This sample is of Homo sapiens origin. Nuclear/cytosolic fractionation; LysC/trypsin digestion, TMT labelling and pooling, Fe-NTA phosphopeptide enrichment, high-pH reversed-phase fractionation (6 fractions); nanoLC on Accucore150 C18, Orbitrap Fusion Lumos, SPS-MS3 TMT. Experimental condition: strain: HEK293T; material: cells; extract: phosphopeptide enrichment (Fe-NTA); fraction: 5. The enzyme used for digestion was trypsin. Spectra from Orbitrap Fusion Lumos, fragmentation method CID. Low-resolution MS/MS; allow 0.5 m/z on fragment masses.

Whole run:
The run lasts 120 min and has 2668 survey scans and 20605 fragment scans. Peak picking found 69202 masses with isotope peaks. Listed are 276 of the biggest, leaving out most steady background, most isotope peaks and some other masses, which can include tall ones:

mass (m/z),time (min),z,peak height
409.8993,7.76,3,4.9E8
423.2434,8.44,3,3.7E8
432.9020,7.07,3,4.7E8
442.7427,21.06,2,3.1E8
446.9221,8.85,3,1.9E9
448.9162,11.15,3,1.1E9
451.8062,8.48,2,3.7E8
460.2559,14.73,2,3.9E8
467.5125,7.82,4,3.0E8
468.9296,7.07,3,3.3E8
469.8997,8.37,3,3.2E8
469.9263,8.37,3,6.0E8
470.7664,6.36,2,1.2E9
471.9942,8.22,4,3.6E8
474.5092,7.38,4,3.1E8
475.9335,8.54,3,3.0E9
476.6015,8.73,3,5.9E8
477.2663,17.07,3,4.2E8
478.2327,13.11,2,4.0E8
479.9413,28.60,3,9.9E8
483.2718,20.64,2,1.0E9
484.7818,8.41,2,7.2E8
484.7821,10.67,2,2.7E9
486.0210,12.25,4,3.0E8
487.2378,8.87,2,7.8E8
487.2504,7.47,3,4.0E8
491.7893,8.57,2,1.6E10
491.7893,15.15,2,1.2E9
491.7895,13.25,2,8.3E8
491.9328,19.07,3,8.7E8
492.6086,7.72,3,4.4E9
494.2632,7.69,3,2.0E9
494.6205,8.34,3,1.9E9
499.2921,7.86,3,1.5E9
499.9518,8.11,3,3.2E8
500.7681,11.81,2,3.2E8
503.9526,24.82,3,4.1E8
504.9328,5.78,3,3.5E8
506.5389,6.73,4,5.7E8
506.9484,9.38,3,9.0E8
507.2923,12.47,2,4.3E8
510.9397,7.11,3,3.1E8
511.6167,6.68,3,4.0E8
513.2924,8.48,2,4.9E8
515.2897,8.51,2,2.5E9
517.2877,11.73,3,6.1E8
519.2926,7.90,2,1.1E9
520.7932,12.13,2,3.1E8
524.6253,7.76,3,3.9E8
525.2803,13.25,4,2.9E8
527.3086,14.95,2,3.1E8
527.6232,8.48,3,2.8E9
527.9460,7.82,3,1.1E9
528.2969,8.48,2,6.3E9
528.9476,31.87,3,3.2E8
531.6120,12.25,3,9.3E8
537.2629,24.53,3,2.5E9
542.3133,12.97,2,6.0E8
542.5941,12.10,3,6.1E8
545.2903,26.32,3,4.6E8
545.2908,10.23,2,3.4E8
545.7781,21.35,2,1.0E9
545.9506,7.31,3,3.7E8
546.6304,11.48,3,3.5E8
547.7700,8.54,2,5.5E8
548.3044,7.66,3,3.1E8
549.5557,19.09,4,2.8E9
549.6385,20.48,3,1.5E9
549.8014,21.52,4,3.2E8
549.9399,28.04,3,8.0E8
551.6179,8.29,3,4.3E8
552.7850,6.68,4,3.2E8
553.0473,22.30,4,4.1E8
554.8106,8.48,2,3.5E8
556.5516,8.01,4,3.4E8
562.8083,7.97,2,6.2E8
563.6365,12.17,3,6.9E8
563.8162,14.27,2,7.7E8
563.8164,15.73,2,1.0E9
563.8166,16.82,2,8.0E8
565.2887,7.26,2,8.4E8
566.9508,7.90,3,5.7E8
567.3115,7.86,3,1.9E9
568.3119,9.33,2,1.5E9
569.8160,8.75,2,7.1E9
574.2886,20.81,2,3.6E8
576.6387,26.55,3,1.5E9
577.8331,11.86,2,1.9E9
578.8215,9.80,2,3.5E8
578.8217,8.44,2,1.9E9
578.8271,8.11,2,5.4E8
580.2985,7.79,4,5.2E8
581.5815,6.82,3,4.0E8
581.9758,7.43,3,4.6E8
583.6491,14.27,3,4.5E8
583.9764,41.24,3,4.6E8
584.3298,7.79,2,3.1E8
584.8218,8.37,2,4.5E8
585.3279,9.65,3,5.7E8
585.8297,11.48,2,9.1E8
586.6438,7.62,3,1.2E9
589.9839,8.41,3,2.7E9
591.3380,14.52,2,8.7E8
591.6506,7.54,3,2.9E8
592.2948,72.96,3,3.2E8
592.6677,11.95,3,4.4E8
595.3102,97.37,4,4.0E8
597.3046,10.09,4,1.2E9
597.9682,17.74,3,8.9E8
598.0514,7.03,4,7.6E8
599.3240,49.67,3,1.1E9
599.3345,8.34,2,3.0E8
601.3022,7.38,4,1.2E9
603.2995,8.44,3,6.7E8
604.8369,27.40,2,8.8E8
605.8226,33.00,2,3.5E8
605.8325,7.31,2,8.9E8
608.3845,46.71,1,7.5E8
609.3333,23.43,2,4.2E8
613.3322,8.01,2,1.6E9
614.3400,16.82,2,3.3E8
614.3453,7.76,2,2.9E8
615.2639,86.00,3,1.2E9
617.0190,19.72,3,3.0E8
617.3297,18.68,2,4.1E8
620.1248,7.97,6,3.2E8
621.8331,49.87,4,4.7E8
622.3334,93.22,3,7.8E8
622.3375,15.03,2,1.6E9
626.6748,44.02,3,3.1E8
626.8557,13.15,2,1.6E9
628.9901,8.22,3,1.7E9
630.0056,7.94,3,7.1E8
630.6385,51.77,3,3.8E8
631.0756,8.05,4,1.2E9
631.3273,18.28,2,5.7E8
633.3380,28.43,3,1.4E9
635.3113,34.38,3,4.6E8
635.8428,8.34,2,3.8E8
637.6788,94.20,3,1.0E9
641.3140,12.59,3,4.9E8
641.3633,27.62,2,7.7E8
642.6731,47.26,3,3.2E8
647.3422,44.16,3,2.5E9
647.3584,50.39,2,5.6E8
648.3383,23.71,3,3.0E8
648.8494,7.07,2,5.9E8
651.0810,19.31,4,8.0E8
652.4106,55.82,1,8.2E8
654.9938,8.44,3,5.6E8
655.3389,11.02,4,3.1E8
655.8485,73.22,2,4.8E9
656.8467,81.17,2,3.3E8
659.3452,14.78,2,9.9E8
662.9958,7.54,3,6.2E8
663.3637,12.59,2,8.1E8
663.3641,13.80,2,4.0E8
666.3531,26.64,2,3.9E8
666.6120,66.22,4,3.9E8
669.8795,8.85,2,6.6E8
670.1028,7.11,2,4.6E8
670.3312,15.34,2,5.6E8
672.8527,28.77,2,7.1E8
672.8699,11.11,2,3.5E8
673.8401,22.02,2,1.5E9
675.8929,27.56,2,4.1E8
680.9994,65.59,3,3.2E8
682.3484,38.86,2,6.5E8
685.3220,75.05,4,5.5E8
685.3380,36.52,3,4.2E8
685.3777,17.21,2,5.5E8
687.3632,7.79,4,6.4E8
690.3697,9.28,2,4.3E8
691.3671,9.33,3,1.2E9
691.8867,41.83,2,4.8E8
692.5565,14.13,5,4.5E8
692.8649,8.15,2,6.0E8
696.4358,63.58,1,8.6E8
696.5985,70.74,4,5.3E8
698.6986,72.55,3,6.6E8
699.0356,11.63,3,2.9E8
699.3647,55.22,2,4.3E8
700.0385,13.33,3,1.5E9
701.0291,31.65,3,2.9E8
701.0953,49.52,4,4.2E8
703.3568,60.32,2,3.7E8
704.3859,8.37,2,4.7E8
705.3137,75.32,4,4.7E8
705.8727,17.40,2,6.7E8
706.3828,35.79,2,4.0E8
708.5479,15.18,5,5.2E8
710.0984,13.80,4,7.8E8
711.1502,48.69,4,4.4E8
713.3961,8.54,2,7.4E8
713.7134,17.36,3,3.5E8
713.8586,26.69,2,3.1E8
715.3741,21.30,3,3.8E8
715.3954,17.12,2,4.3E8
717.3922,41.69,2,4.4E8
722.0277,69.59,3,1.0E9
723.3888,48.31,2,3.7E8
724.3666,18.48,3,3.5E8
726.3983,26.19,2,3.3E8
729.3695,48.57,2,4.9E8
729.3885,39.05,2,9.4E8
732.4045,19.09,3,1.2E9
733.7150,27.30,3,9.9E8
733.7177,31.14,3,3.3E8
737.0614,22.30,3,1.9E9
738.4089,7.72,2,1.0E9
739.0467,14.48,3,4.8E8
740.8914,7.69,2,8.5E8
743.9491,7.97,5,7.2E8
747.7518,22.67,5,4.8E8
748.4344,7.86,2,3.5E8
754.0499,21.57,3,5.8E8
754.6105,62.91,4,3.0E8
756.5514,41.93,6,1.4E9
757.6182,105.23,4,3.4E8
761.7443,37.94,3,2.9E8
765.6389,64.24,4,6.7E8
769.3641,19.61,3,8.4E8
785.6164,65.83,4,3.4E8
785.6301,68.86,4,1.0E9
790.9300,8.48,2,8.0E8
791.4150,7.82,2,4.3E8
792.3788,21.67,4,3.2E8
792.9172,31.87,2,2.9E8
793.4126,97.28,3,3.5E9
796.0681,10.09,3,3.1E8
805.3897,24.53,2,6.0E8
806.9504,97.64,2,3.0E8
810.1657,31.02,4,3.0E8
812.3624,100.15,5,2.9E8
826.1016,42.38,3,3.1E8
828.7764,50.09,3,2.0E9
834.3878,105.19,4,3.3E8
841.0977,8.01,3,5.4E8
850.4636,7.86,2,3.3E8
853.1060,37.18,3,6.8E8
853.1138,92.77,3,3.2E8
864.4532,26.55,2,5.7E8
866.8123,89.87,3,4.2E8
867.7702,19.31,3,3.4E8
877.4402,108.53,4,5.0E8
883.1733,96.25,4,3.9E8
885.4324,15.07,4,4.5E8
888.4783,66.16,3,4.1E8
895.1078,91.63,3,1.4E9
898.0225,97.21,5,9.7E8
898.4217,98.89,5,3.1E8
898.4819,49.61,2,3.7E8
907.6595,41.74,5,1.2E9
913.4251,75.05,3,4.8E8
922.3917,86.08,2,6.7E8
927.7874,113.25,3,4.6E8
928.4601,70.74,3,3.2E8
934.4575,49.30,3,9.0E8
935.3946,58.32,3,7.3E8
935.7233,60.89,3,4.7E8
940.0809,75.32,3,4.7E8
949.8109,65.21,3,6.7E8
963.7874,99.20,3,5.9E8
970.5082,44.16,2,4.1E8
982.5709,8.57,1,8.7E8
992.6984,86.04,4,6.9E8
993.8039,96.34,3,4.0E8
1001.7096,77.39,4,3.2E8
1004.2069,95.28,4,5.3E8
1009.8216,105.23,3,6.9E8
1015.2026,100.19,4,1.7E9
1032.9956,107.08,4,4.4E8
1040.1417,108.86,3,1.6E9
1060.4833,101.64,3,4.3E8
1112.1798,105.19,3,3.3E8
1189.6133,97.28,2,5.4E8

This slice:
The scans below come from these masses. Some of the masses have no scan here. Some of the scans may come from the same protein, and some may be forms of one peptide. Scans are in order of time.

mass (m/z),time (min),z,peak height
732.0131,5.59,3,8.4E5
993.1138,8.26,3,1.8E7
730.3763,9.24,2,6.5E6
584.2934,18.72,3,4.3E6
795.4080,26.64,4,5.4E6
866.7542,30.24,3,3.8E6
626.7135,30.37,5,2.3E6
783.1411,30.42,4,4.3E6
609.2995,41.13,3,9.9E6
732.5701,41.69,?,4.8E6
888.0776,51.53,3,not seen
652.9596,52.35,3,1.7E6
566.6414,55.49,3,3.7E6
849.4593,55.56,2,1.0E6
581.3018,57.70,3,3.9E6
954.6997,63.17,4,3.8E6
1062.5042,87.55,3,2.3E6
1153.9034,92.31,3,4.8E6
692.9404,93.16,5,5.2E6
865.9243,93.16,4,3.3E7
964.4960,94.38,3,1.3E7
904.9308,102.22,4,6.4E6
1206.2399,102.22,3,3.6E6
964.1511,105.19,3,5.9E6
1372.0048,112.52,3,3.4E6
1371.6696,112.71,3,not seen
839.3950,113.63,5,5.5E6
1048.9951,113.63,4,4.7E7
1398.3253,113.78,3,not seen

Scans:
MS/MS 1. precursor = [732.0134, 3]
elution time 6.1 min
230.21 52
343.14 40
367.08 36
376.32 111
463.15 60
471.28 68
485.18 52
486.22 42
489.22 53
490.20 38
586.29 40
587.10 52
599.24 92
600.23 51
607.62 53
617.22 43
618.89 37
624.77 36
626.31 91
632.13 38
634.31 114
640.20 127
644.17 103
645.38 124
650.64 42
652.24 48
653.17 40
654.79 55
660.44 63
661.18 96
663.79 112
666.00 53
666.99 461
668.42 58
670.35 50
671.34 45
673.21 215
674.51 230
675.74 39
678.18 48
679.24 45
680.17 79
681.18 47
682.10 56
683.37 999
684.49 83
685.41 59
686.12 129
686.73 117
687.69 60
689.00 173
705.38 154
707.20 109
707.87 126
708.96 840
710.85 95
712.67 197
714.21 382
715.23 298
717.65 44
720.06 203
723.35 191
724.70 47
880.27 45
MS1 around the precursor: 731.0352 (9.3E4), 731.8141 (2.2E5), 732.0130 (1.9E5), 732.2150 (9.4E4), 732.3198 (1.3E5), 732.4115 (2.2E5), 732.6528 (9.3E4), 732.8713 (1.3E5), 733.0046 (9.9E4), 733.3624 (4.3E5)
Candidates, best first: unknown

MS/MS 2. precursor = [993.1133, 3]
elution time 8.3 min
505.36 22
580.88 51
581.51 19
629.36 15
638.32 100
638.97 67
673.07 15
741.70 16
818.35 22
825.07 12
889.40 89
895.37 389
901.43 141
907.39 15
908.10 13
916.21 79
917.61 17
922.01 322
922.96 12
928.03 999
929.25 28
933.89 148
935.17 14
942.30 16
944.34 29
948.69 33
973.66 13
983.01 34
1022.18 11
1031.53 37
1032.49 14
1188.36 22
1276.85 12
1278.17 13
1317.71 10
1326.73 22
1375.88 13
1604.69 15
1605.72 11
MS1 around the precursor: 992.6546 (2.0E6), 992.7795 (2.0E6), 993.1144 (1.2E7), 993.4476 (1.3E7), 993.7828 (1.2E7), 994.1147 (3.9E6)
Candidates, best first:
1. (tmt)-TK(tmt)K(tmt)DDS(ph)HS(ph)AEDS(ph)EDEK(tmt) - tentative
2. (tmt)-T(ph)K(tmt)K(tmt)DDSHS(ph)AEDS(ph)EDEK(tmt) - speculative
3. (tmt)-T(ph)K(tmt)K(tmt)DDS(ph)HSAEDS(ph)EDEK(tmt) - speculative
Protein: Nuclear ubiquitous casein and cyclin-dependent kinase substrate 1 (NUCKS1, Q9H1E3)
Peak labels (top candidate): 638.32 (b5++); 916.21 (y5); 1188.36 (b14-H3PO4++); 505.36 (y2); 818.35 (y5-H3PO4); 1604.69 (y11-H3PO4); 1605.72 (y11-H3PO4 M+1)

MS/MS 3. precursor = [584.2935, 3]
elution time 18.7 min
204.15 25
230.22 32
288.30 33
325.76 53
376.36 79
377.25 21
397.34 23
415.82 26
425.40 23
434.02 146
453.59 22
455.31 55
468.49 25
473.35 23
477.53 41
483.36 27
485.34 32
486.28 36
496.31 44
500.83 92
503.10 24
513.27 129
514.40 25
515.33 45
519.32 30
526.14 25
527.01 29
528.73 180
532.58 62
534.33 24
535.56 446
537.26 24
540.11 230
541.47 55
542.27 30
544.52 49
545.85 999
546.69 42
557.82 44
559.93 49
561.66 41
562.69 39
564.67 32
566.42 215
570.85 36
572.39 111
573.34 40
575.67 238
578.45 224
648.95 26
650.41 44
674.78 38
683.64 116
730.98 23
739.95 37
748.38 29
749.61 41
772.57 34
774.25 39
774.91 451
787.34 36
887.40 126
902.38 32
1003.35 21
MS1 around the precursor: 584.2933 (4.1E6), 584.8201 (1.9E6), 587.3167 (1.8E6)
Candidates, best first:
1. (tmt)-GILHTDSQS(ph)QSLR - tentative
2. (tmt)-GILHTDS(ph)QSQSLR - speculative
3. (tmt)-GILHTDSQSQS(ph)LR - speculative
Protein: Tyrosine-protein phosphatase non-receptor type 14 (PTPN14, Q15678)
Peak labels (top candidate): 575.67 (b9-H3PO4++); 578.45 (p-H2O+++); 434.02 (b6++); 513.27 (b3); 683.64 (b11-H3PO4++); 572.39 (y5-H3PO4); 500.83 (y8++); 541.47 (b8++); 650.41 (b4); 573.34 (y5-H3PO4 M+1); 739.95 (b12-H3PO4++); 570.85 (y10-H3PO4++); 787.34 (y7-H3PO4); 288.30 (y2); 902.38 (y8-H3PO4); 514.40 (b3 M+1)

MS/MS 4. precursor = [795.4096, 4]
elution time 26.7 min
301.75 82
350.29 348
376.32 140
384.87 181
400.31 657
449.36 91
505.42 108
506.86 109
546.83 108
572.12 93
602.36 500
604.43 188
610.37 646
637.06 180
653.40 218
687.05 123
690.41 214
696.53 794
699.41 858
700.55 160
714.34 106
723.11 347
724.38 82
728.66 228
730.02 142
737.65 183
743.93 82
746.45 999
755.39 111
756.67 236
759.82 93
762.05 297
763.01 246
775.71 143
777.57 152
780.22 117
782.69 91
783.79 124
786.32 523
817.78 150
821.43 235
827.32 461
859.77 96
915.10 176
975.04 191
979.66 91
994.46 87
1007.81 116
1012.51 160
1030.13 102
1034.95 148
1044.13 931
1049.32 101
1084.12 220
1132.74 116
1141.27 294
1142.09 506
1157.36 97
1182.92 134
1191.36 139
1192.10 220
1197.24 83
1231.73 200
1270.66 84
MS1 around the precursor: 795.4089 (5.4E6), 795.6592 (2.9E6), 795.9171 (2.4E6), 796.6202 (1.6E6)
Candidates, best first:
1. (tmt)-EK(tmt)T(ph)PSPK(tmt)EEDEEPESPPEK(tmt) - tentative
2. (tmt)-EK(tmt)TPSPK(tmt)EEDEEPES(ph)PPEK(tmt) - speculative
3. (tmt)-EK(tmt)TPS(ph)PK(tmt)EEDEEPESPPEK(tmt) - speculative
Protein: Nuclear ubiquitous casein and cyclin-dependent kinase substrate 1 (NUCKS1, Q9H1E3)
Peak labels (top candidate): 699.41 (y4); 400.31 (b3-H3PO4++); 786.32 (y5); 602.36 (y3); 827.32 (b16-H3PO4+++ or b15+++); 350.29 (y4++); 1012.51 (y7); 700.55 (y4 M+1); 1034.95 (b12-H3PO4++); 376.32 (y1); 1132.74 (b13++ or y16-H2O++); 506.86 (y7++); 505.42 (y2); 994.46 (b4); 1270.66 (y9); 1197.24 (b14++); 301.75 (y3++)

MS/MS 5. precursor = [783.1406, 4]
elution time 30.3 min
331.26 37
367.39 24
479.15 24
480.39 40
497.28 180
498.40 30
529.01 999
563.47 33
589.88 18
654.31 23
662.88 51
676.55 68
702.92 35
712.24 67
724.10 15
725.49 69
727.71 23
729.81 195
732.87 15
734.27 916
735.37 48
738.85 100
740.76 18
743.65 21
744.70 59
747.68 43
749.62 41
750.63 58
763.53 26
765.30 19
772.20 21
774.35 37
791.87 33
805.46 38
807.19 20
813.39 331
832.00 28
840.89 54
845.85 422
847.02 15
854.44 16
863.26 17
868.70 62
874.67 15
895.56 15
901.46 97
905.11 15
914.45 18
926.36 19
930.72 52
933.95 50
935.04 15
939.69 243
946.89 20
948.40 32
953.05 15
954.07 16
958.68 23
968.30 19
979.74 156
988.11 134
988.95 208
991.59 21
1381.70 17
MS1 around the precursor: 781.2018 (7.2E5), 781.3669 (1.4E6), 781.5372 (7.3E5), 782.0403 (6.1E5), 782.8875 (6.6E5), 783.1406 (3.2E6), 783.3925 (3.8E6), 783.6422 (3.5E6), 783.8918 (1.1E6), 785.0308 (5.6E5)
Candidates, best first:
1. (tmt)-TPS(ph)PK(tmt)EEDEEPES(ph)PPEK(tmt)K(tmt) - good
Protein: Nuclear ubiquitous casein and cyclin-dependent kinase substrate 1 (NUCKS1, Q9H1E3)
Peak labels: 529.01 (y5++); 845.85 (y15+++); 813.39 (y14+++ or y15-H3PO4+++); 988.95 (b13-H3PO4++); 497.28 (b3-H3PO4); 901.46 (y16+++ or y17-H3PO4+++); 725.49 (y8++); 676.55 (y8-H3PO4++); 662.88 (b8-H3PO4++); 933.95 (y17+++); 480.39 (y4++); 805.46 (y10-H3PO4++); 331.26 (b1); 563.47 (y6-H3PO4++); 791.87 (b10-H3PO4++); 498.40 (b3-H3PO4 M+1); 832.00 (b10-H2O++); 367.39 (y2++); 727.71 (b9-H3PO4++); 654.31 (b7++)

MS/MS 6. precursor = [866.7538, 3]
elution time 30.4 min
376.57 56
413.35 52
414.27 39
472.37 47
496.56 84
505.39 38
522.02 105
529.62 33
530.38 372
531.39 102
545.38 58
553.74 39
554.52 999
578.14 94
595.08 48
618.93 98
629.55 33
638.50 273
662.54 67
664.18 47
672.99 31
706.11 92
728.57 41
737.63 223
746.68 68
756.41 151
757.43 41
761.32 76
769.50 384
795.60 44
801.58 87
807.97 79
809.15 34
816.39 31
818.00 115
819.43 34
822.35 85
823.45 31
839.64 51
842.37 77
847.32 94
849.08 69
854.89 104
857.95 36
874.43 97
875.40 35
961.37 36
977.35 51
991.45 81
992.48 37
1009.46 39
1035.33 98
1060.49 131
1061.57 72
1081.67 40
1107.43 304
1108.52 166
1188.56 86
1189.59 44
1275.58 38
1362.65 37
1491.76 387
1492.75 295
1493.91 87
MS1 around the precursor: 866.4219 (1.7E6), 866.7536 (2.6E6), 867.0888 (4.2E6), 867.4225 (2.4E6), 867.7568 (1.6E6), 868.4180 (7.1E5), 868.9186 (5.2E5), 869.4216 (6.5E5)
Candidates, best first:
1. (tmt)-M(ox)QAGQISVQSSEPSS(ph)PEPGK(tmt) - good
2. (tmt)-M(ox)QAGQISVQSSEPS(ph)SPEPGK(tmt) - speculative
Protein: Zinc finger E-box-binding homeobox 1 (ZEB1, P37275)
Peak labels (top candidate): 554.52 (y8++); 1491.76 (b12); 769.50 (y12++); 530.38 (y3); 1107.43 (y8); 1492.75 (b12 M+1); 638.50 (b10++); 737.63 (b12-H2O++); 1108.52 (y8 M+1); 756.41 (y5); 1060.49 (b8); 531.39 (y3 M+1); 618.93 (y9++); 1035.33 (b17++); 874.43 (b6); 706.11 (y11++); 1188.56 (b9); 761.32 (b5); 1061.57 (b8 M+1); 662.54 (y10++); 413.35 (y6-H3PO4++); 1189.59 (b9 M+1); 757.43 (y5 M+1); 1009.46 (y8-H3PO4); 1275.58 (b10); 1362.65 (b11); 875.40 (b6 M+1); 819.43 (y13++); 672.99 (b11-H2O++)

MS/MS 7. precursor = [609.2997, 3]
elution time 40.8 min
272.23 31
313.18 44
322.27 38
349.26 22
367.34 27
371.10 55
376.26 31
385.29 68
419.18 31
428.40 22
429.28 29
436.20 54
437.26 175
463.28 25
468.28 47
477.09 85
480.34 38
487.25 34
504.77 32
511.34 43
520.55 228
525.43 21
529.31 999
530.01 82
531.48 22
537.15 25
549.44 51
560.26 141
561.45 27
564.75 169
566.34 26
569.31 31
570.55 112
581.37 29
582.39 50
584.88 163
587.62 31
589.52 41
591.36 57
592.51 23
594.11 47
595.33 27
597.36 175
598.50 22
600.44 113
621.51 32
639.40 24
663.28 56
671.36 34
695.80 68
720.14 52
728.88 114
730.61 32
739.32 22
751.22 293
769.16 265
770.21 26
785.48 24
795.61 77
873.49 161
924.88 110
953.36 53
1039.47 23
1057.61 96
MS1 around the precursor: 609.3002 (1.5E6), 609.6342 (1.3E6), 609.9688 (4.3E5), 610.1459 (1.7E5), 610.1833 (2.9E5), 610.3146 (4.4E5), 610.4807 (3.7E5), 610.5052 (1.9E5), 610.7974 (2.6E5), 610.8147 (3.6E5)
Candidates, best first:
1. (tmt)-SST(ph)PSPSPLNLSSSR - fair
2. (tmt)-SSTPS(ph)PSPLNLSSSR - speculative
3. (tmt)-SS(ph)TPSPSPLNLSSSR - speculative
Protein: Zinc finger E-box-binding homeobox 1 (ZEB1, P37275)
Peak labels (top candidate): 529.31 (y10++); 751.22 (b5-H2O); 769.16 (b5); 437.26 (y8++); 873.49 (y8); 1057.61 (y10); 477.09 (b7++ or b8-H3PO4++); 663.28 (y6); 436.20 (y4); 953.36 (b7); 487.25 (b3-H3PO4); 671.36 (b5-H3PO4); 621.51 (y12++); 770.21 (b5 M+1); 349.26 (y3)

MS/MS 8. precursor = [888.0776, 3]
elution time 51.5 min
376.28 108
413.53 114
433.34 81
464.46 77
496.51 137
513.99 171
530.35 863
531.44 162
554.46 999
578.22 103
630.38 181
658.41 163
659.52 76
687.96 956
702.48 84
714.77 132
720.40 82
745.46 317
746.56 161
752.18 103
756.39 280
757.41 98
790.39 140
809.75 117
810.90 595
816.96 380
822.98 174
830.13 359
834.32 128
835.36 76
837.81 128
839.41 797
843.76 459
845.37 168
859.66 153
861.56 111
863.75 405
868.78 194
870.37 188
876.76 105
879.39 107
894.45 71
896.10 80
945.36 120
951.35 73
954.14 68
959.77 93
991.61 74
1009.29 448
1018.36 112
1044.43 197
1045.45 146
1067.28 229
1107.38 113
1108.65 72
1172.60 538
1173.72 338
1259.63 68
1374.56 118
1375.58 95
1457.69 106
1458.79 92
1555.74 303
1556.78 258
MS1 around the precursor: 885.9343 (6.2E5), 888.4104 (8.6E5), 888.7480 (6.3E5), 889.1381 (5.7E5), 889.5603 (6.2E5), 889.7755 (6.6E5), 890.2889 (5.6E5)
Compared with scan 6, this peptide measures about 63.97 Da heavier. Shared peaks include scan 6's y3, y5, y8 and y8++. Shifted by that mass, divided by the ion's charge: that scan's b12 to 1555.74, b17++ to 1067.28.
Candidates, best first:
1. (tmt)-MQAGQISVQSS(ph)EPSS(ph)PEPGK(tmt) - fair
2. (tmt)-MQAGQISVQSS(ph)EPS(ph)SPEPGK(tmt) - speculative
3. (tmt)-MQAGQISVQS(ph)SEPSS(ph)PEPGK(tmt) - speculative
Protein: Zinc finger E-box-binding homeobox 1 (ZEB1, P37275)
Peak labels (top candidate): 554.46 (y8++); 530.35 (y3); 1172.60 (b9); 1173.72 (b9 M+1); 745.46 (b5); 1555.74 (b12); 756.39 (y5); 1556.78 (b12 M+1); 1067.28 (b17++); 1044.43 (b8); 870.37 (b14++); 630.38 (b10++); 531.44 (y3 M+1); 746.56 (b5 M+1); 859.66 (y13++); 1045.45 (b8 M+1); 809.75 (y12++); 1107.38 (y8); 861.56 (b14-H2O++); 376.28 (y1); 1457.69 (b12-H3PO4); 757.41 (y5 M+1); 959.77 (y15++); 1458.79 (b12-H3PO4 M+1); 702.48 (y10++); 433.34 (y2); 954.14 (b15++); 1259.63 (b10)

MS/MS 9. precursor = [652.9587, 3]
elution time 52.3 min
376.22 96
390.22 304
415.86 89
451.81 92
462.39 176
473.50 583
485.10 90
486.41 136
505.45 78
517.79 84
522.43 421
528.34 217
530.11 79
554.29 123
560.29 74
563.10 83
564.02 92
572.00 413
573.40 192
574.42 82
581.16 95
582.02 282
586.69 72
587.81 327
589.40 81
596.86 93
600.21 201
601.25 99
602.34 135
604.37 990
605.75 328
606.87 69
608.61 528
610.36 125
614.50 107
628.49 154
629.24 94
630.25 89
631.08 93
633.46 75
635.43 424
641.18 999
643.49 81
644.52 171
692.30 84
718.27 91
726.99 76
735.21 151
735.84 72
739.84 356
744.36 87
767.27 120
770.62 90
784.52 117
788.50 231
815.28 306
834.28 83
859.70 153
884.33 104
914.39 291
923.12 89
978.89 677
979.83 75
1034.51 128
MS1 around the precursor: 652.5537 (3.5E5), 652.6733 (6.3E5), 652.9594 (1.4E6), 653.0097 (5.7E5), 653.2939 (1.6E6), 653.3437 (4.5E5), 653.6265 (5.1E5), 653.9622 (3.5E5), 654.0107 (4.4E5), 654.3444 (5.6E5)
Candidates, best first:
1. (tmt)-SFS(ph)LASSSNS(ph)PISQR - tentative
2. (tmt)-S(ph)FSLASSSNS(ph)PISQR - speculative
3. (tmt)-SFS(ph)LASSS(ph)NSPISQR - speculative
4. (tmt)-SFS(ph)LASS(ph)SNSPISQR - speculative
Protein: Oxysterol-binding protein-related protein 11 (OSBPL11, Q9BXB4), if the peptide is right
Peak labels (top candidate): 572.00 (y10++); 815.28 (b5); 390.22 (y3); 528.34 (y9++); 600.21 (y5); 735.21 (b12-H3PO4++); 767.27 (y6); 784.52 (b12++); 884.33 (b6-H2O); 601.25 (y5 M+1); 631.08 (b3); 485.10 (y8++ or y4-H2O); 744.36 (b4); 586.69 (b9-H2O++)

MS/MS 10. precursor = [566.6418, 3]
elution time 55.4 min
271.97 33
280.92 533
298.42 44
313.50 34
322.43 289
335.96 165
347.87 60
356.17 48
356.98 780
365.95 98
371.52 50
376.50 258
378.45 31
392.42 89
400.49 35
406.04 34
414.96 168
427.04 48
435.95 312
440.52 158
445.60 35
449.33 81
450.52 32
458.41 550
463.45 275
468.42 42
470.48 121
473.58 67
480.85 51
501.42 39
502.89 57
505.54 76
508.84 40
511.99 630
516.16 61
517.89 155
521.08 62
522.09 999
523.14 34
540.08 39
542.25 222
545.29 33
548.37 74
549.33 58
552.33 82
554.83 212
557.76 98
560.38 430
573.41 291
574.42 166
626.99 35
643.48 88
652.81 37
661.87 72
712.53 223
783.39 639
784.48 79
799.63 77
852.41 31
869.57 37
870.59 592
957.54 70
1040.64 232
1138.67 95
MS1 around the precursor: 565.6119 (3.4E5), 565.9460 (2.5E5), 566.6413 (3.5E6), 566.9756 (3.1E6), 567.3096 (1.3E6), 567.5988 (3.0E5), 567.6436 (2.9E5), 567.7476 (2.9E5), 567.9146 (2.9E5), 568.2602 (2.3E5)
Candidates, best first:
1. (tmt)-ETLPISST(ph)PSK(tmt) - good
Protein: Forkhead box protein M1 (FOXM1, Q08050)
Peak labels: 783.39 (b5); 870.59 (b6); 458.41 (y6++); 280.92 (y3++); 560.38 (y3); 435.95 (b6++); 573.41 (b3); 322.43 (y4-H3PO4++); 463.45 (y2); 376.50 (y1); 1040.64 (b8-H3PO4); 414.96 (y5++); 335.96 (b4++); 470.48 (b7-H2O++); 365.95 (y5-H3PO4++); 1138.67 (b8); 392.42 (b5++); 643.48 (y4-H3PO4); 449.33 (y6-H2O++); 784.48 (b5 M+1); 957.54 (b7); 521.08 (b8-H3PO4++)

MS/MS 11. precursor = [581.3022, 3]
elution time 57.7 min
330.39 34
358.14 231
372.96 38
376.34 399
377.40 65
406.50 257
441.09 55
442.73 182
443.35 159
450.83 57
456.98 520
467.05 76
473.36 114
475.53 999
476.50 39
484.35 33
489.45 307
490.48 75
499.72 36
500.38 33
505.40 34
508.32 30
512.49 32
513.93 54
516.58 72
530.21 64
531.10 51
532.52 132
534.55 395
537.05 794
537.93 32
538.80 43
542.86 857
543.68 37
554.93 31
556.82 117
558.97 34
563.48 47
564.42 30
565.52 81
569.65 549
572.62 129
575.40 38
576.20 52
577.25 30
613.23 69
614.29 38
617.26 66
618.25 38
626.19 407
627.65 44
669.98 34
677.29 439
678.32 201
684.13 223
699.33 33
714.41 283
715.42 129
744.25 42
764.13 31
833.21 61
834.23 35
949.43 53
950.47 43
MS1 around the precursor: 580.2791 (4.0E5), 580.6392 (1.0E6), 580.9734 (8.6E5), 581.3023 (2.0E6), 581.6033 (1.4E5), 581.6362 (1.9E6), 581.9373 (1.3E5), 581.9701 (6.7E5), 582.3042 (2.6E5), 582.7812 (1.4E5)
Candidates, best first:
1. (tmt)-ENGFSS(ph)PPQIK(tmt) - good
2. (tmt)-ENGFS(ph)SPPQIK(tmt) - speculative
Protein: DNA topoisomerase 1 (TOP1, P11387)
Peak labels (top candidate): 677.29 (b4); 376.34 (y1); 489.45 (y2); 714.41 (y4); 406.50 (y5++); 684.13 (b10++ or y10-NH3++); 678.32 (b4 M+1); 715.42 (y4 M+1); 473.36 (b2); 490.48 (y2 M+1); 377.40 (y1 M+1); 484.35 (y7-H3PO4++)

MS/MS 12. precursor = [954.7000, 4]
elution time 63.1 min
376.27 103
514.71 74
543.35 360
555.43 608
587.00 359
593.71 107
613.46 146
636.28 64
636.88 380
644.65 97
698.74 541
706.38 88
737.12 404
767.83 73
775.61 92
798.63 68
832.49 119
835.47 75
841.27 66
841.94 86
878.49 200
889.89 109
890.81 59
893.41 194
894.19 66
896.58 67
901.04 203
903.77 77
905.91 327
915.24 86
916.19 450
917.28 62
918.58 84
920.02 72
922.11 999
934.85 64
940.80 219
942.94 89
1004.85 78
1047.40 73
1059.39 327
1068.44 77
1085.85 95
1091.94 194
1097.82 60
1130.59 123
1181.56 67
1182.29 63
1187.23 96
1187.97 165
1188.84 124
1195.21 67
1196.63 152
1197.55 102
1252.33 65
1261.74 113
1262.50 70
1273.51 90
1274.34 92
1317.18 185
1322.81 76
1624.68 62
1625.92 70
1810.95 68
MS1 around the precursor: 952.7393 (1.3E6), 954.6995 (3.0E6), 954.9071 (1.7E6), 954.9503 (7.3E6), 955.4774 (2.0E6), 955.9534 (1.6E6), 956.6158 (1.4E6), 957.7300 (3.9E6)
Candidates, best first:
1. (tmt)-VVDYSQFQES(ph)DDADEDYGRDSGPPTK(tmt)K(tmt) - good
Protein: Nuclear ubiquitous casein and cyclin-dependent kinase substrate 1 (NUCKS1, Q9H1E3)
Peak labels: 698.74 (y15+++); 737.12 (y16+++); 636.88 (y13+++); 543.35 (b3); 587.00 (y7++); 1059.39 (y24-H3PO4+++); 905.91 (b14-H3PO4++); 893.41 (a6); 1091.94 (y24+++); 1317.18 (b21-H3PO4++); 1196.63 (b8); 1130.59 (y25+++ or y26-H3PO4+++); 832.49 (y11++); 1261.74 (y19-H3PO4++); 889.89 (y12++); 376.27 (y1); 1197.55 (b8 M+1); 644.65 (y8++); 1187.23 (b18++); 1085.85 (y6); 775.61 (y17+++ or b5-H2O); 1273.51 (b20-H3PO4++); 706.38 (b4); 1322.81 (b20++); 1047.40 (y15++); 798.63 (y18-H3PO4+++); 1810.95 (b14-H3PO4); 1624.68 (b12-H3PO4); 1097.82 (y25-H3PO4+++)

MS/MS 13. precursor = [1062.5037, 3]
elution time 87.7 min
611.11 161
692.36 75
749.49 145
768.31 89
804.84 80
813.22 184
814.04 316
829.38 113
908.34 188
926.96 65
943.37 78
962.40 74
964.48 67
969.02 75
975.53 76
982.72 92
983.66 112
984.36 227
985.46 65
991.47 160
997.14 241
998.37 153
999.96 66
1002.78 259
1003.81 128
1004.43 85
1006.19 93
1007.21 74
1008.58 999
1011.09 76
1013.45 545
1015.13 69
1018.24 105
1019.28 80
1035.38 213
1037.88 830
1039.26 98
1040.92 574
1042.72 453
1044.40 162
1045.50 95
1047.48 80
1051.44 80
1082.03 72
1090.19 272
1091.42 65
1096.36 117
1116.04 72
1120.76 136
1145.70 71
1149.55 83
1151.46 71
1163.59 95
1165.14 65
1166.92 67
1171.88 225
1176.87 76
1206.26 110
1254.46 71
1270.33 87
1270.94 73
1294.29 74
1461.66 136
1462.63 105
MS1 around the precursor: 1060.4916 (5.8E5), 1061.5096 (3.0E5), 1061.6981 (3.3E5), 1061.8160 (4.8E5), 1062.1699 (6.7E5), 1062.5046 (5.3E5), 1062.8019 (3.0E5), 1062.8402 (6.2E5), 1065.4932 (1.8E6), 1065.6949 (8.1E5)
Candidates, best first:
1. (tmt)-NLNIINTHAYNQPEDLVYS(ph)QPEM(ox)R with an M+1 precursor - fair
2. (tmt)-N(deam)LNIINTHAYNQPEDLVYS(ph)QPEM(ox)R - speculative
3. (tmt)-NLNIIN(deam)THAYNQPEDLVYS(ph)QPEM(ox)R - speculative
4. (tmt)-NLN(deam)IINTHAYNQPEDLVYS(ph)QPEM(ox)R - speculative
Protein: Tyrosine-protein phosphatase non-receptor type 14 (PTPN14, Q15678)
Peak labels (top candidate): 1037.88 (y17-H3PO4++); 1040.92 (b16++); 1090.19 (b17++); 984.36 (b15++); 1171.88 (b18++); 908.34 (y7-H3PO4); 611.11 (b9++); 749.49 (b11++); 1461.66 (y12-H3PO4); 1206.26 (b19-H3PO4++); 1018.24 (y16++); 1006.19 (y7); 982.72 (y15++); 1270.33 (b20-H3PO4++); 1149.55 (b8); 1007.21 (y7 M+1); 1145.70 (y19-H3PO4++)

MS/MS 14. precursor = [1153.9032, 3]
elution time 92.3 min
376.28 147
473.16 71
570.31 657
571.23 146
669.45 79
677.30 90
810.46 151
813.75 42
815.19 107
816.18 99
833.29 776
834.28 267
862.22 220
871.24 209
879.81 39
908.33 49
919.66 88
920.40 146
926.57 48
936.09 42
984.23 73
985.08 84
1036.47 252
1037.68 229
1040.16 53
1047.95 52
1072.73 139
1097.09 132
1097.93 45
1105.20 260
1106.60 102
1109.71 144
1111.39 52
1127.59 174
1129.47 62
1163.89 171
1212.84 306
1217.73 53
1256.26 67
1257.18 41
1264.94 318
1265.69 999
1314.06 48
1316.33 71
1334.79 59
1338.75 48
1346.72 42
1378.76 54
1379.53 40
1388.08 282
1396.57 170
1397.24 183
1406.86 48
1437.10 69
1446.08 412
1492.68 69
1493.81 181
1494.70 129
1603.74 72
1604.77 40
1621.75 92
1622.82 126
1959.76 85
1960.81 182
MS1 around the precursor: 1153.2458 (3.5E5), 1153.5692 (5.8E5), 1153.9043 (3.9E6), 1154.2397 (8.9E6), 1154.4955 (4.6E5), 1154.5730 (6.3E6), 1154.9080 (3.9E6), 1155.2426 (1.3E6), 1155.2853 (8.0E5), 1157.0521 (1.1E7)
Against scan 11, this peptide measures about 1717.80 Da heavier. Shared peaks include that scan's b4 and y1. Moved by the same mass, divided by the ion's charge: that scan's y5++ to 1264.94 (y18++ here).
Candidates, best first:
1. (tmt)-ENGFSS(ph)PPQIK(tmt)DEPEDDGYFVPPK(tmt) - fair
2. (tmt)-ENGFS(ph)SPPQIK(tmt)DEPEDDGYFVPPK(tmt) - speculative
Protein: DNA topoisomerase 1 (TOP1, P11387)
Peak labels (top candidate): 833.29 (b6-H3PO4); 570.31 (y3); 1446.08 (b21++); 1264.94 (y18++); 1212.84 (b17++); 834.28 (b6-H3PO4 M+1); 1036.47 (y7); 862.22 (b11++); 871.24 (b12-H3PO4++); 1493.81 (b23-H3PO4++); 1163.89 (b17-H3PO4++); 1396.57 (b21-H3PO4++ or b20++); 376.28 (y1); 920.40 (b12++); 571.23 (y3 M+1); 1621.75 (y12); 677.30 (b4); 669.45 (y4); 1603.74 (y12-H2O); 1492.68 (y11); 1256.26 (y18-H2O++); 1378.76 (y10-NH3); 813.75 (b11-H3PO4++); 1604.77 (y12-H2O M+1)

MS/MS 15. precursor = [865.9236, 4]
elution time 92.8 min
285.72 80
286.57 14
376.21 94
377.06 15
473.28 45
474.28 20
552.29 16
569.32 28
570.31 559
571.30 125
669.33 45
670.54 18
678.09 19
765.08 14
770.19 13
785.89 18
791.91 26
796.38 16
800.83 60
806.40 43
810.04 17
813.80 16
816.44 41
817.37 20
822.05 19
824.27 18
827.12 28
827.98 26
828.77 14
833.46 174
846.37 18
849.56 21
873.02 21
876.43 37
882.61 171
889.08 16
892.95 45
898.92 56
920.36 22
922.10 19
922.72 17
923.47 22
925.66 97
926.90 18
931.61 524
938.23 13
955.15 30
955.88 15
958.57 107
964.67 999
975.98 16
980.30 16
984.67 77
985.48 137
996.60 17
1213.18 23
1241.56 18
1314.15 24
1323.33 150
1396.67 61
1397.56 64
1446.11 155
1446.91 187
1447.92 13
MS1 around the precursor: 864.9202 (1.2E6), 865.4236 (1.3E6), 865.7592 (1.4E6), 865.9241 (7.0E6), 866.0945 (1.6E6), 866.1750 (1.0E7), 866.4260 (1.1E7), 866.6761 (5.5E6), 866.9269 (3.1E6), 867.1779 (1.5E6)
Candidates, best first:
1. (tmt)-EN(deam)GFS(ph)SPPQIK(tmt)DEPEDDGYFVPPK(tmt) - good
Protein: DNA topoisomerase 1 (TOP1, P11387)
Peak labels: 570.31 (y3); 1446.11 (b21++ or b22-H3PO4++); 1323.33 (b19++); 571.30 (y3 M+1); 376.21 (y1); 285.72 (y3++); 984.67 (b14-H3PO4++); 1397.56 (b21-H3PO4++); 1396.67 (b20++); 473.28 (y2); 669.33 (y4); 816.44 (y5); 1314.15 (b19-H2O++); 1213.18 (b17++); 920.36 (b12++); 873.02 (y19+++); 817.37 (y5 M+1); 377.06 (y1 M+1)

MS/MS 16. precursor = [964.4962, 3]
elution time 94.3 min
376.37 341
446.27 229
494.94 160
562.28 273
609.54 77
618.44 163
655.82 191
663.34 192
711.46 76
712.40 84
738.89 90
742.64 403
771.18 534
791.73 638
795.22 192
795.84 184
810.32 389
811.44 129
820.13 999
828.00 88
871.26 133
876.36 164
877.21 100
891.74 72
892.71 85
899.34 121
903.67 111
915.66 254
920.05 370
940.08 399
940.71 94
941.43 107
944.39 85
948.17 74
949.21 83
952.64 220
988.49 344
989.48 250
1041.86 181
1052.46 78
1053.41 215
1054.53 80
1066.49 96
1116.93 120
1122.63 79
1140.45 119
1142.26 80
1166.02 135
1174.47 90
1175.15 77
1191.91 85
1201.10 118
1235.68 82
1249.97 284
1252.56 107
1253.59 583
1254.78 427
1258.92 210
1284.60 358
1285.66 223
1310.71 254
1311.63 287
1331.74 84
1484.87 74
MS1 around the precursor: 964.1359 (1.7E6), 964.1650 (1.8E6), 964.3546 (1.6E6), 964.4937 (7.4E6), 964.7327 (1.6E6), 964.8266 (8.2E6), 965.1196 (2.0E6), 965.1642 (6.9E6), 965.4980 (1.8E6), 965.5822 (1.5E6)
Candidates, best first:
1. (tmt)-TDPPAVN(deam)GASLGPSIS(ph)EPDLTSVK(tmt) - good
Protein: Tyrosine-protein phosphatase non-receptor type 14 (PTPN14, Q15678)
Peak labels: 820.13 (y13++); 791.73 (y12++); 1253.59 (b11); 771.18 (y13-H3PO4++); 1254.78 (b11 M+1); 742.64 (y12-H3PO4++ or y11++); 810.32 (b6); 920.05 (y15++); 1284.60 (y9); 988.49 (y7); 376.37 (y1); 562.28 (y3); 1310.71 (b12); 989.48 (y7 M+1); 446.27 (b2 or y6++); 1285.66 (y9 M+1); 952.64 (b17++); 1053.41 (b9); 663.34 (y4); 655.82 (b12++); 1041.86 (y18++ or y19-H3PO4++); 876.36 (y14++); 494.94 (y7++); 1166.02 (b21++ or y21-H2O++); 811.44 (b6 M+1); 1140.45 (b10); 903.67 (b17-H3PO4++); 1066.49 (b20-H3PO4++); 738.89 (b14-H2O++); 1235.68 (b11-H2O); 1054.53 (b9 M+1); 1122.63 (b10-H2O); 711.46 (b5); 1484.87 (y11)

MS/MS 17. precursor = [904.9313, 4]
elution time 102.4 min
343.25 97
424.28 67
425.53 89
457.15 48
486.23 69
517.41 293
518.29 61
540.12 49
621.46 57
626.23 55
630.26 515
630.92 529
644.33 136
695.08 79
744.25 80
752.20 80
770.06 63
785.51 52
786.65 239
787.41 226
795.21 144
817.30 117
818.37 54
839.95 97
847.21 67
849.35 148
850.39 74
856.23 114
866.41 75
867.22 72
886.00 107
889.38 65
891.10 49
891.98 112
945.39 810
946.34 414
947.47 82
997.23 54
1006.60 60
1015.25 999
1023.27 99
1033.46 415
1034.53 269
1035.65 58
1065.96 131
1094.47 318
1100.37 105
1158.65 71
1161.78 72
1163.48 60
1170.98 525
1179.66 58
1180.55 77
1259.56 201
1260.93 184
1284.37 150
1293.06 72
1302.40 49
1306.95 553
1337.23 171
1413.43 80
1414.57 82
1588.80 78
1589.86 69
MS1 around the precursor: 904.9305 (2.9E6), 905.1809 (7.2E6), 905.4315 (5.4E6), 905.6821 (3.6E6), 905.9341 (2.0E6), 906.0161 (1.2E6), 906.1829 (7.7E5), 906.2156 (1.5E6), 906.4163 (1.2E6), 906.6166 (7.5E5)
Candidates, best first:
1. (tmt)-IPS(ph)PLQPEMQGTPDDEPSEPEPSPSTLIYR - good
Protein: Protein lin-37 homolog (LIN37, Q96GY3)
Peak labels: 1015.25 (y18++); 945.39 (b6); 1170.98 (b19-H2O++ or b19-NH3++); 630.26 (y11++); 1033.46 (y9); 946.34 (b6 M+1); 1094.47 (y20++); 517.41 (y9++); 1034.53 (y9 M+1); 1259.56 (y11); 849.35 (y7); 1065.96 (b18-H3PO4++ or y19++); 817.30 (b5); 1023.27 (b16++); 343.25 (b1); 744.25 (b11++); 752.20 (y6); 850.39 (y7 M+1); 818.37 (b5 M+1); 1302.40 (b9)

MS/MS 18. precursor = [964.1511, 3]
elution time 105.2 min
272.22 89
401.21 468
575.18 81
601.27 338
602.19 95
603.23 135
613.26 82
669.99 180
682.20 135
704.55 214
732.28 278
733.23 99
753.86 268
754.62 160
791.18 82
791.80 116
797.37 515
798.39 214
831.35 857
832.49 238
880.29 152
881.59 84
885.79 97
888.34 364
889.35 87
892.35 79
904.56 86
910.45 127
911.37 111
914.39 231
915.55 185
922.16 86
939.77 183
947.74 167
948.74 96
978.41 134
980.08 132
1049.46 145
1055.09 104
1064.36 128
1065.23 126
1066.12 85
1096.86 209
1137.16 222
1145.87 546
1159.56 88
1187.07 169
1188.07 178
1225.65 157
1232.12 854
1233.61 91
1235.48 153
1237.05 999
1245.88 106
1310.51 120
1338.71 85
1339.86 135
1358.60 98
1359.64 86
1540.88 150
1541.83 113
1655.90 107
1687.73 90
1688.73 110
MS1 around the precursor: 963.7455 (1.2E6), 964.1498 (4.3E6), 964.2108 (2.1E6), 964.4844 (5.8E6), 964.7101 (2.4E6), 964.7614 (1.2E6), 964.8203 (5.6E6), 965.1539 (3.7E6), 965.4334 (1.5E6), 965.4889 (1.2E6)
Candidates, best first:
1. (tmt)-TNSAEVTPPVLSVMGEAT(ph)PVSIEPR - firm
Protein: Mitotic deacetylase-associated SANT domain protein (MIDEAS, Q6PJG2)
Peak labels: 1237.05 (b22-H2O++); 831.35 (b6); 1232.12 (y24-H3PO4++); 1145.87 (b20++); 797.37 (y7); 401.21 (y3); 601.27 (y5); 732.28 (b5); 753.86 (b13-H2O++); 832.49 (b6 M+1); 914.39 (b7-H2O); 704.55 (b12-H2O++); 798.39 (y7 M+1); 669.99 (b11++); 1225.65 (b10); 1235.48 (y11); 1049.46 (y9); 603.23 (b4); 978.41 (y8); 980.08 (y18++); 1655.90 (b14); 1245.88 (b22++); 1358.60 (b24++); 602.19 (y5 M+1); 272.22 (y2); 1338.71 (b11)

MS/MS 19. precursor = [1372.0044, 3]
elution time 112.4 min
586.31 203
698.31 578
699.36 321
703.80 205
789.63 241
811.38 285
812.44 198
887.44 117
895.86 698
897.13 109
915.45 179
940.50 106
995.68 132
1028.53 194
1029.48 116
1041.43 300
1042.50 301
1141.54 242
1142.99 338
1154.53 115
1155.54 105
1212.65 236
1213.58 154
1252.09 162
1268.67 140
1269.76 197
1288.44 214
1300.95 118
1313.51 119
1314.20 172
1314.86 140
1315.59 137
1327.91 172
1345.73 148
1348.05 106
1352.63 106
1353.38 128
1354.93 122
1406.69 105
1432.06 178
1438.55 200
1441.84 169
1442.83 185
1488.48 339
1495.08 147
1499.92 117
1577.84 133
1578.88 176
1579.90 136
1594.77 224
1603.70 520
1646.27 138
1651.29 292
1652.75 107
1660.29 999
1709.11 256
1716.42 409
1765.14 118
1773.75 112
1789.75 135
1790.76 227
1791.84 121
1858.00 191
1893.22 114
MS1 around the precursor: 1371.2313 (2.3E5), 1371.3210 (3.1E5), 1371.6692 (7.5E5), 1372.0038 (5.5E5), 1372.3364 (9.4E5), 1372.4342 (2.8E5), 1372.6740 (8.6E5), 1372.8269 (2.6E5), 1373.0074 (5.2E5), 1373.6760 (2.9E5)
Candidates, best first:
1. (tmt)-LQDISELLATGAGLS(ph)ESEAEPDGDHN(deam)ITELPQAVAGR - fair
Protein: Suppressor of SWI4 1 homolog (PPAN, Q9NQ55), if the peptide is right
Peak labels: 1660.29 (b30-H3PO4++); 895.86 (y17++); 698.31 (y7); 1603.70 (b29-H3PO4++); 1488.48 (b27-H3PO4++); 1041.43 (y10); 811.38 (y8); 1709.11 (b30++); 1141.54 (b8); 1212.65 (b9); 1790.76 (y17); 1594.77 (b14-NH3); 703.80 (y13++); 586.31 (b3); 1269.76 (y12); 1028.53 (b7); 915.45 (b6); 1578.88 (b28-H2O++ or y15); 1441.84 (b12); 1252.09 (y23++); 1213.58 (b9 M+1); 1345.73 (b24-H2O++); 1268.67 (b22++); 1791.84 (y17 M+1); 1765.14 (y34++); 887.44 (a6); 1029.48 (b7 M+1); 1154.53 (y11); 1773.75 (y17-NH3 or y35-H3PO4++); 1652.75 (b29++); 940.50 (y9); 1155.54 (y11 M+1); 1406.69 (y13)

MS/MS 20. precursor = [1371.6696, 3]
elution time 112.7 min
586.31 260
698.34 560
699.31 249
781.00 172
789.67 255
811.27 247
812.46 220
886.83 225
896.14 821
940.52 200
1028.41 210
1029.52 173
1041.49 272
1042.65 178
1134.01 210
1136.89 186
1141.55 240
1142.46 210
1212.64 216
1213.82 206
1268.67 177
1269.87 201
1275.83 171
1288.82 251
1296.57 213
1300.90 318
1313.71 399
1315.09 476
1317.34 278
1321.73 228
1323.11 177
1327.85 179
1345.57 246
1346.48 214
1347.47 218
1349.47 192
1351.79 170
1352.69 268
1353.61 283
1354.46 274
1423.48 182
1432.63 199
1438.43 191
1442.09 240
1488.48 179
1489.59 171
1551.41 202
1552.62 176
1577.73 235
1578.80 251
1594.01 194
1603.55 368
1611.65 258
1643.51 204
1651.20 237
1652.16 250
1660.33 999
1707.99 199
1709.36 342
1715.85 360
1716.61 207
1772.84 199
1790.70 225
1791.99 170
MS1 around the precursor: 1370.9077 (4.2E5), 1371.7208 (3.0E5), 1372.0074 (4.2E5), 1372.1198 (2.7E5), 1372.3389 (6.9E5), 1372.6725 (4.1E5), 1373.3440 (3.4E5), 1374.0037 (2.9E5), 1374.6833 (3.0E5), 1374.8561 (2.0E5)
Candidates, best first:
1. (tmt)-LQDISELLATGAGLSES(ph)EAEPDGDHNITELPQAVAGR - speculative
2. (tmt)-LQDISELLATGAGLS(ph)ESEAEPDGDHNITELPQAVAGR - speculative
3. (tmt)-LQDISELLAT(ph)GAGLSESEAEPDGDHNITELPQAVAGR - speculative
Protein: Suppressor of SWI4 1 homolog (PPAN, Q9NQ55)
Peak labels (top candidate): 698.34 (y7); 1313.71 (b10); 1041.49 (y10); 1352.69 (b11-H2O); 586.31 (b3); 811.27 (y8); 1345.57 (b24-H2O++); 1442.09 (y28-H2O++); 1141.55 (b8); 1577.73 (y15); 1212.64 (b9); 1142.46 (b8 M+1); 1213.82 (b9 M+1); 940.52 (y9); 1707.99 (y33++ or b31-H3PO4++); 1772.84 (y35-H3PO4++ or y17-NH3); 1042.65 (y10 M+1); 1268.67 (y12); 1323.11 (y26-H3PO4++); 1351.79 (y27-H3PO4++)

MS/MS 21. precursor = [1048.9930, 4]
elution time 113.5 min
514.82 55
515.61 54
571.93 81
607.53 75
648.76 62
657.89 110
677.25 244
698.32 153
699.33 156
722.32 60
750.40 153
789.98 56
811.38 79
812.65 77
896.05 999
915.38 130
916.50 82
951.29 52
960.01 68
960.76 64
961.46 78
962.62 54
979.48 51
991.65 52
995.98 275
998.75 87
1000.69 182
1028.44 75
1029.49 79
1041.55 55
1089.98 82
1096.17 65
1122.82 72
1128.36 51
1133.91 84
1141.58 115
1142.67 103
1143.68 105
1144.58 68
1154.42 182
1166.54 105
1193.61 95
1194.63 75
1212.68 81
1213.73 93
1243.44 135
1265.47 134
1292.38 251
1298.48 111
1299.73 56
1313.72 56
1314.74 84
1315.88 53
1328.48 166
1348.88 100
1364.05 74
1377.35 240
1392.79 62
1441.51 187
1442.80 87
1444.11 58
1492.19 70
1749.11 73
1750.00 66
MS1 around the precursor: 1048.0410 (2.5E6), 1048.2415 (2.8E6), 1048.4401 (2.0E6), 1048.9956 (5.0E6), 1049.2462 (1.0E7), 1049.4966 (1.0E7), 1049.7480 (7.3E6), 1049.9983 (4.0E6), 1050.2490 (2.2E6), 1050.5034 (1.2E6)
Candidates, best first:
1. (tmt)-LQDISELLATGAGLS(ph)ES(ph)EAEPDGDHNITELPQAVAGR - tentative
2. (tmt)-LQDISELLAT(ph)GAGLSES(ph)EAEPDGDHNITELPQAVAGR - speculative
3. (tmt)-LQDISELLAT(ph)GAGLS(ph)ESEAEPDGDHNITELPQAVAGR - speculative
Protein: Suppressor of SWI4 1 homolog (PPAN, Q9NQ55), if the peptide is right
Peak labels (top candidate): 995.98 (y19++); 1154.42 (y11); 1328.48 (b23-H2O++ or b23-NH3++); 699.33 (b4); 698.32 (y7); 915.38 (b6); 1141.58 (b8); 1143.68 (y21++); 1142.67 (b8 M+1); 1193.61 (b20-H2O++); 916.50 (b6 M+1); 1212.68 (b9); 811.38 (y8); 1028.44 (b7); 960.01 (y18++); 1313.72 (b10); 1041.55 (y10)

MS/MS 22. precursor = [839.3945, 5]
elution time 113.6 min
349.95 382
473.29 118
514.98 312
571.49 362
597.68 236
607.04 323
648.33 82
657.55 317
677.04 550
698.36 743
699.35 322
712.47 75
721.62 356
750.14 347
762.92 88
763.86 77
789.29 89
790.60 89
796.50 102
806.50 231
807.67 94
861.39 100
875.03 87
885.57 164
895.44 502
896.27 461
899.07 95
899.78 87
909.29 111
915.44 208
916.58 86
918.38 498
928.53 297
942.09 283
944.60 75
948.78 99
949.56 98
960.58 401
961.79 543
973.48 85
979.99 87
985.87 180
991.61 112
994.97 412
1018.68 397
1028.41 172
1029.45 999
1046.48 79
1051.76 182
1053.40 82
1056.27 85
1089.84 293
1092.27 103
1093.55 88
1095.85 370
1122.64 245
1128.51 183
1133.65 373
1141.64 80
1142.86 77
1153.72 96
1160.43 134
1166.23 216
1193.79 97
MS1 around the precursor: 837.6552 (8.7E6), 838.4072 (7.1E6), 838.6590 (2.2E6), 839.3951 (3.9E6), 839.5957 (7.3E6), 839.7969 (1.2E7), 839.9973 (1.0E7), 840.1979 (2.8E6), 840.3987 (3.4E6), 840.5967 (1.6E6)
Candidates, best first:
1. (tmt)-LQDISELLATGAGLS(ph)ES(ph)EAEPDGDHNITELPQAVAGR - fair
2. (tmt)-LQDISELLATGAGLSES(ph)EAEPDGDHNIT(ph)ELPQAVAGR - speculative
3. (tmt)-LQDISELLATGAGLS(ph)ESEAEPDGDHNIT(ph)ELPQAVAGR - speculative
Protein: Suppressor of SWI4 1 homolog (PPAN, Q9NQ55)
Peak labels (top candidate): 698.36 (y7); 895.44 (y17++); 918.38 (y25+++); 349.95 (y7++); 915.44 (b6); 1028.41 (b7); 473.29 (y5); 1153.72 (b20-H3PO4++); 1093.55 (b18-H2O++ or y31+++); 762.92 (y21+++); 916.58 (b6 M+1); 1141.64 (b8)

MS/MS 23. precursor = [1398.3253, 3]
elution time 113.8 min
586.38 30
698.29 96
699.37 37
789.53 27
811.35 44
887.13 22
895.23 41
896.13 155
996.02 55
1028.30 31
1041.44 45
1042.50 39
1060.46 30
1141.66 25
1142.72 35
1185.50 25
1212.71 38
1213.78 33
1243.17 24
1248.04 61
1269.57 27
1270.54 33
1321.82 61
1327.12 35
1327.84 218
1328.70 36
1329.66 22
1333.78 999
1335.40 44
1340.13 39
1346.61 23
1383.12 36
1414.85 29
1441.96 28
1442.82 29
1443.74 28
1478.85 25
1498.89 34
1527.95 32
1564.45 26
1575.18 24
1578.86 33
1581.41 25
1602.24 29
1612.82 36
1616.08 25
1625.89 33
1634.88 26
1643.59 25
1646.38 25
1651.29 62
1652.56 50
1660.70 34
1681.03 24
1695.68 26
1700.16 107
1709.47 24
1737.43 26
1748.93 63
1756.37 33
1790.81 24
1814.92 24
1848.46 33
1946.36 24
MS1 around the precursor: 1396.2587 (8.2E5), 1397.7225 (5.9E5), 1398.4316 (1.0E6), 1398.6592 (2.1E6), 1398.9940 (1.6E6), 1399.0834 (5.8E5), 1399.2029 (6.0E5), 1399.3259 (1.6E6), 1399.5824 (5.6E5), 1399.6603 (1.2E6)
Candidates, best first:
1. (tmt)-LQDISELLATGAGLS(ph)ES(ph)EAEPDGDHNITELPQAVAGR - tentative
2. (tmt)-LQDISELLAT(ph)GAGLSES(ph)EAEPDGDHNITELPQAVAGR - speculative
3. (tmt)-LQDISELLAT(ph)GAGLS(ph)ESEAEPDGDHNITELPQAVAGR - speculative
Protein: Suppressor of SWI4 1 homolog (PPAN, Q9NQ55)
Peak labels (top candidate): 1327.84 (y25-H3PO4++ or b23-H2O++); 698.29 (y7); 1041.44 (y10); 811.35 (y8); 1212.71 (b9); 1498.89 (b13); 1213.78 (b9 M+1); 586.38 (b3); 1141.66 (b8)

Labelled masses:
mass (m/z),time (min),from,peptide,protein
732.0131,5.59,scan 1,unknown,-
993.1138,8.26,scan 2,(tmt)-TK(tmt)K(tmt)DDS(ph)HS(ph)AEDS(ph)EDEK(tmt) (site uncertain),NUCKS1
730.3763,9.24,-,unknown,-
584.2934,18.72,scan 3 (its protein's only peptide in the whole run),(tmt)-GILHTDSQS(ph)QSLR (site uncertain),PTPN14 (rests on one peptide)
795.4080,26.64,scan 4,(tmt)-EK(tmt)T(ph)PSPK(tmt)EEDEEPESPPEK(tmt) (site uncertain),NUCKS1
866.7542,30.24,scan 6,(tmt)-M(ox)QAGQISVQSSEPSS(ph)PEPGK(tmt) (site uncertain),ZEB1
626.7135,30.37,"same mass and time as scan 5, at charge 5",(tmt)-TPS(ph)PK(tmt)EEDEEPES(ph)PPEK(tmt)K(tmt),NUCKS1
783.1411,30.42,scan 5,(tmt)-TPS(ph)PK(tmt)EEDEEPES(ph)PPEK(tmt)K(tmt),NUCKS1
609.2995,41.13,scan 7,(tmt)-SST(ph)PSPSPLNLSSSR (site uncertain),ZEB1
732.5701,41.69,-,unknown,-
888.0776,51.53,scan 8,(tmt)-MQAGQISVQSS(ph)EPSS(ph)PEPGK(tmt) (site uncertain),ZEB1
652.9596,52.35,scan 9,(tmt)-SFS(ph)LASSSNS(ph)PISQR (only a guess),"OSBPL11, if the peptide is right"
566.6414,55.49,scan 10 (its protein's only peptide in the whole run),(tmt)-ETLPISST(ph)PSK(tmt),FOXM1 (rests on one peptide)
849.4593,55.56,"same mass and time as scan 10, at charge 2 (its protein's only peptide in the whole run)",(tmt)-ETLPISST(ph)PSK(tmt),FOXM1 (rests on one peptide)
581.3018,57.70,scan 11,(tmt)-ENGFSS(ph)PPQIK(tmt) (site uncertain),TOP1
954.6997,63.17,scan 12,(tmt)-VVDYSQFQES(ph)DDADEDYGRDSGPPTK(tmt)K(tmt),NUCKS1
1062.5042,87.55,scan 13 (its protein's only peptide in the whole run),(tmt)-NLNIINTHAYNQPEDLVYS(ph)QPEM(ox)R with an M+1 precursor (uncertain),PTPN14 (rests on one peptide)
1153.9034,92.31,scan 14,(tmt)-ENGFSS(ph)PPQIK(tmt)DEPEDDGYFVPPK(tmt) (site uncertain),TOP1
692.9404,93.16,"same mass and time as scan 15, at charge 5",(tmt)-EN(deam)GFS(ph)SPPQIK(tmt)DEPEDDGYFVPPK(tmt),TOP1
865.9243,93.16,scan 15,(tmt)-EN(deam)GFS(ph)SPPQIK(tmt)DEPEDDGYFVPPK(tmt),TOP1
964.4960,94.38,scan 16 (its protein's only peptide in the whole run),(tmt)-TDPPAVN(deam)GASLGPSIS(ph)EPDLTSVK(tmt),PTPN14 (rests on one peptide)
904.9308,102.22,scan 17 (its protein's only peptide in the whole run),(tmt)-IPS(ph)PLQPEMQGTPDDEPSEPEPSPSTLIYR,LIN37 (rests on one peptide)
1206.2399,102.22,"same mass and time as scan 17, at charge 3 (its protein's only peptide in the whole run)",(tmt)-IPS(ph)PLQPEMQGTPDDEPSEPEPSPSTLIYR,LIN37 (rests on one peptide)
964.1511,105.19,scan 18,(tmt)-TNSAEVTPPVLSVMGEAT(ph)PVSIEPR,MIDEAS
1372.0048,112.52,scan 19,(tmt)-LQDISELLATGAGLS(ph)ESEAEPDGDHN(deam)ITELPQAVAGR (uncertain),"PPAN, if the peptide is right"
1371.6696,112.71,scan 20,(tmt)-LQDISELLATGAGLSES(ph)EAEPDGDHNITELPQAVAGR (site uncertain),PPAN
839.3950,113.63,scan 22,(tmt)-LQDISELLATGAGLS(ph)ES(ph)EAEPDGDHNITELPQAVAGR (site uncertain),PPAN
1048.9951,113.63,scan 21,(tmt)-LQDISELLATGAGLS(ph)ES(ph)EAEPDGDHNITELPQAVAGR (only a guess),"PPAN, if the peptide is right"
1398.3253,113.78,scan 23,(tmt)-LQDISELLATGAGLS(ph)ES(ph)EAEPDGDHNITELPQAVAGR (site uncertain),PPAN

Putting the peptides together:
- Scans 2, 4, 5 and 12: 4 peptides of Nuclear ubiquitous casein and cyclin-dependent kinase substrate 1 (NUCKS1, Q9H1E3). These scans cover residues 10-36, 68-83 and 200-219 of its 243 residues.
- Scans 3, 13 and 16: 3 peptides of Tyrosine-protein phosphatase non-receptor type 14 (PTPN14, Q15678). These scans cover residues 455-491 and 794-817 of its 1187 residues.
- Scans 6, 7 and 8: 2 peptides of Zinc finger E-box-binding homeobox 1 (ZEB1, P37275). These scans cover residues 632-651 and 700-714 of its 1124 residues.
- Scans 11, 14 and 15: 2 peptides of DNA topoisomerase 1 (TOP1, P11387). These scans cover residues 107-130 of its 765 residues.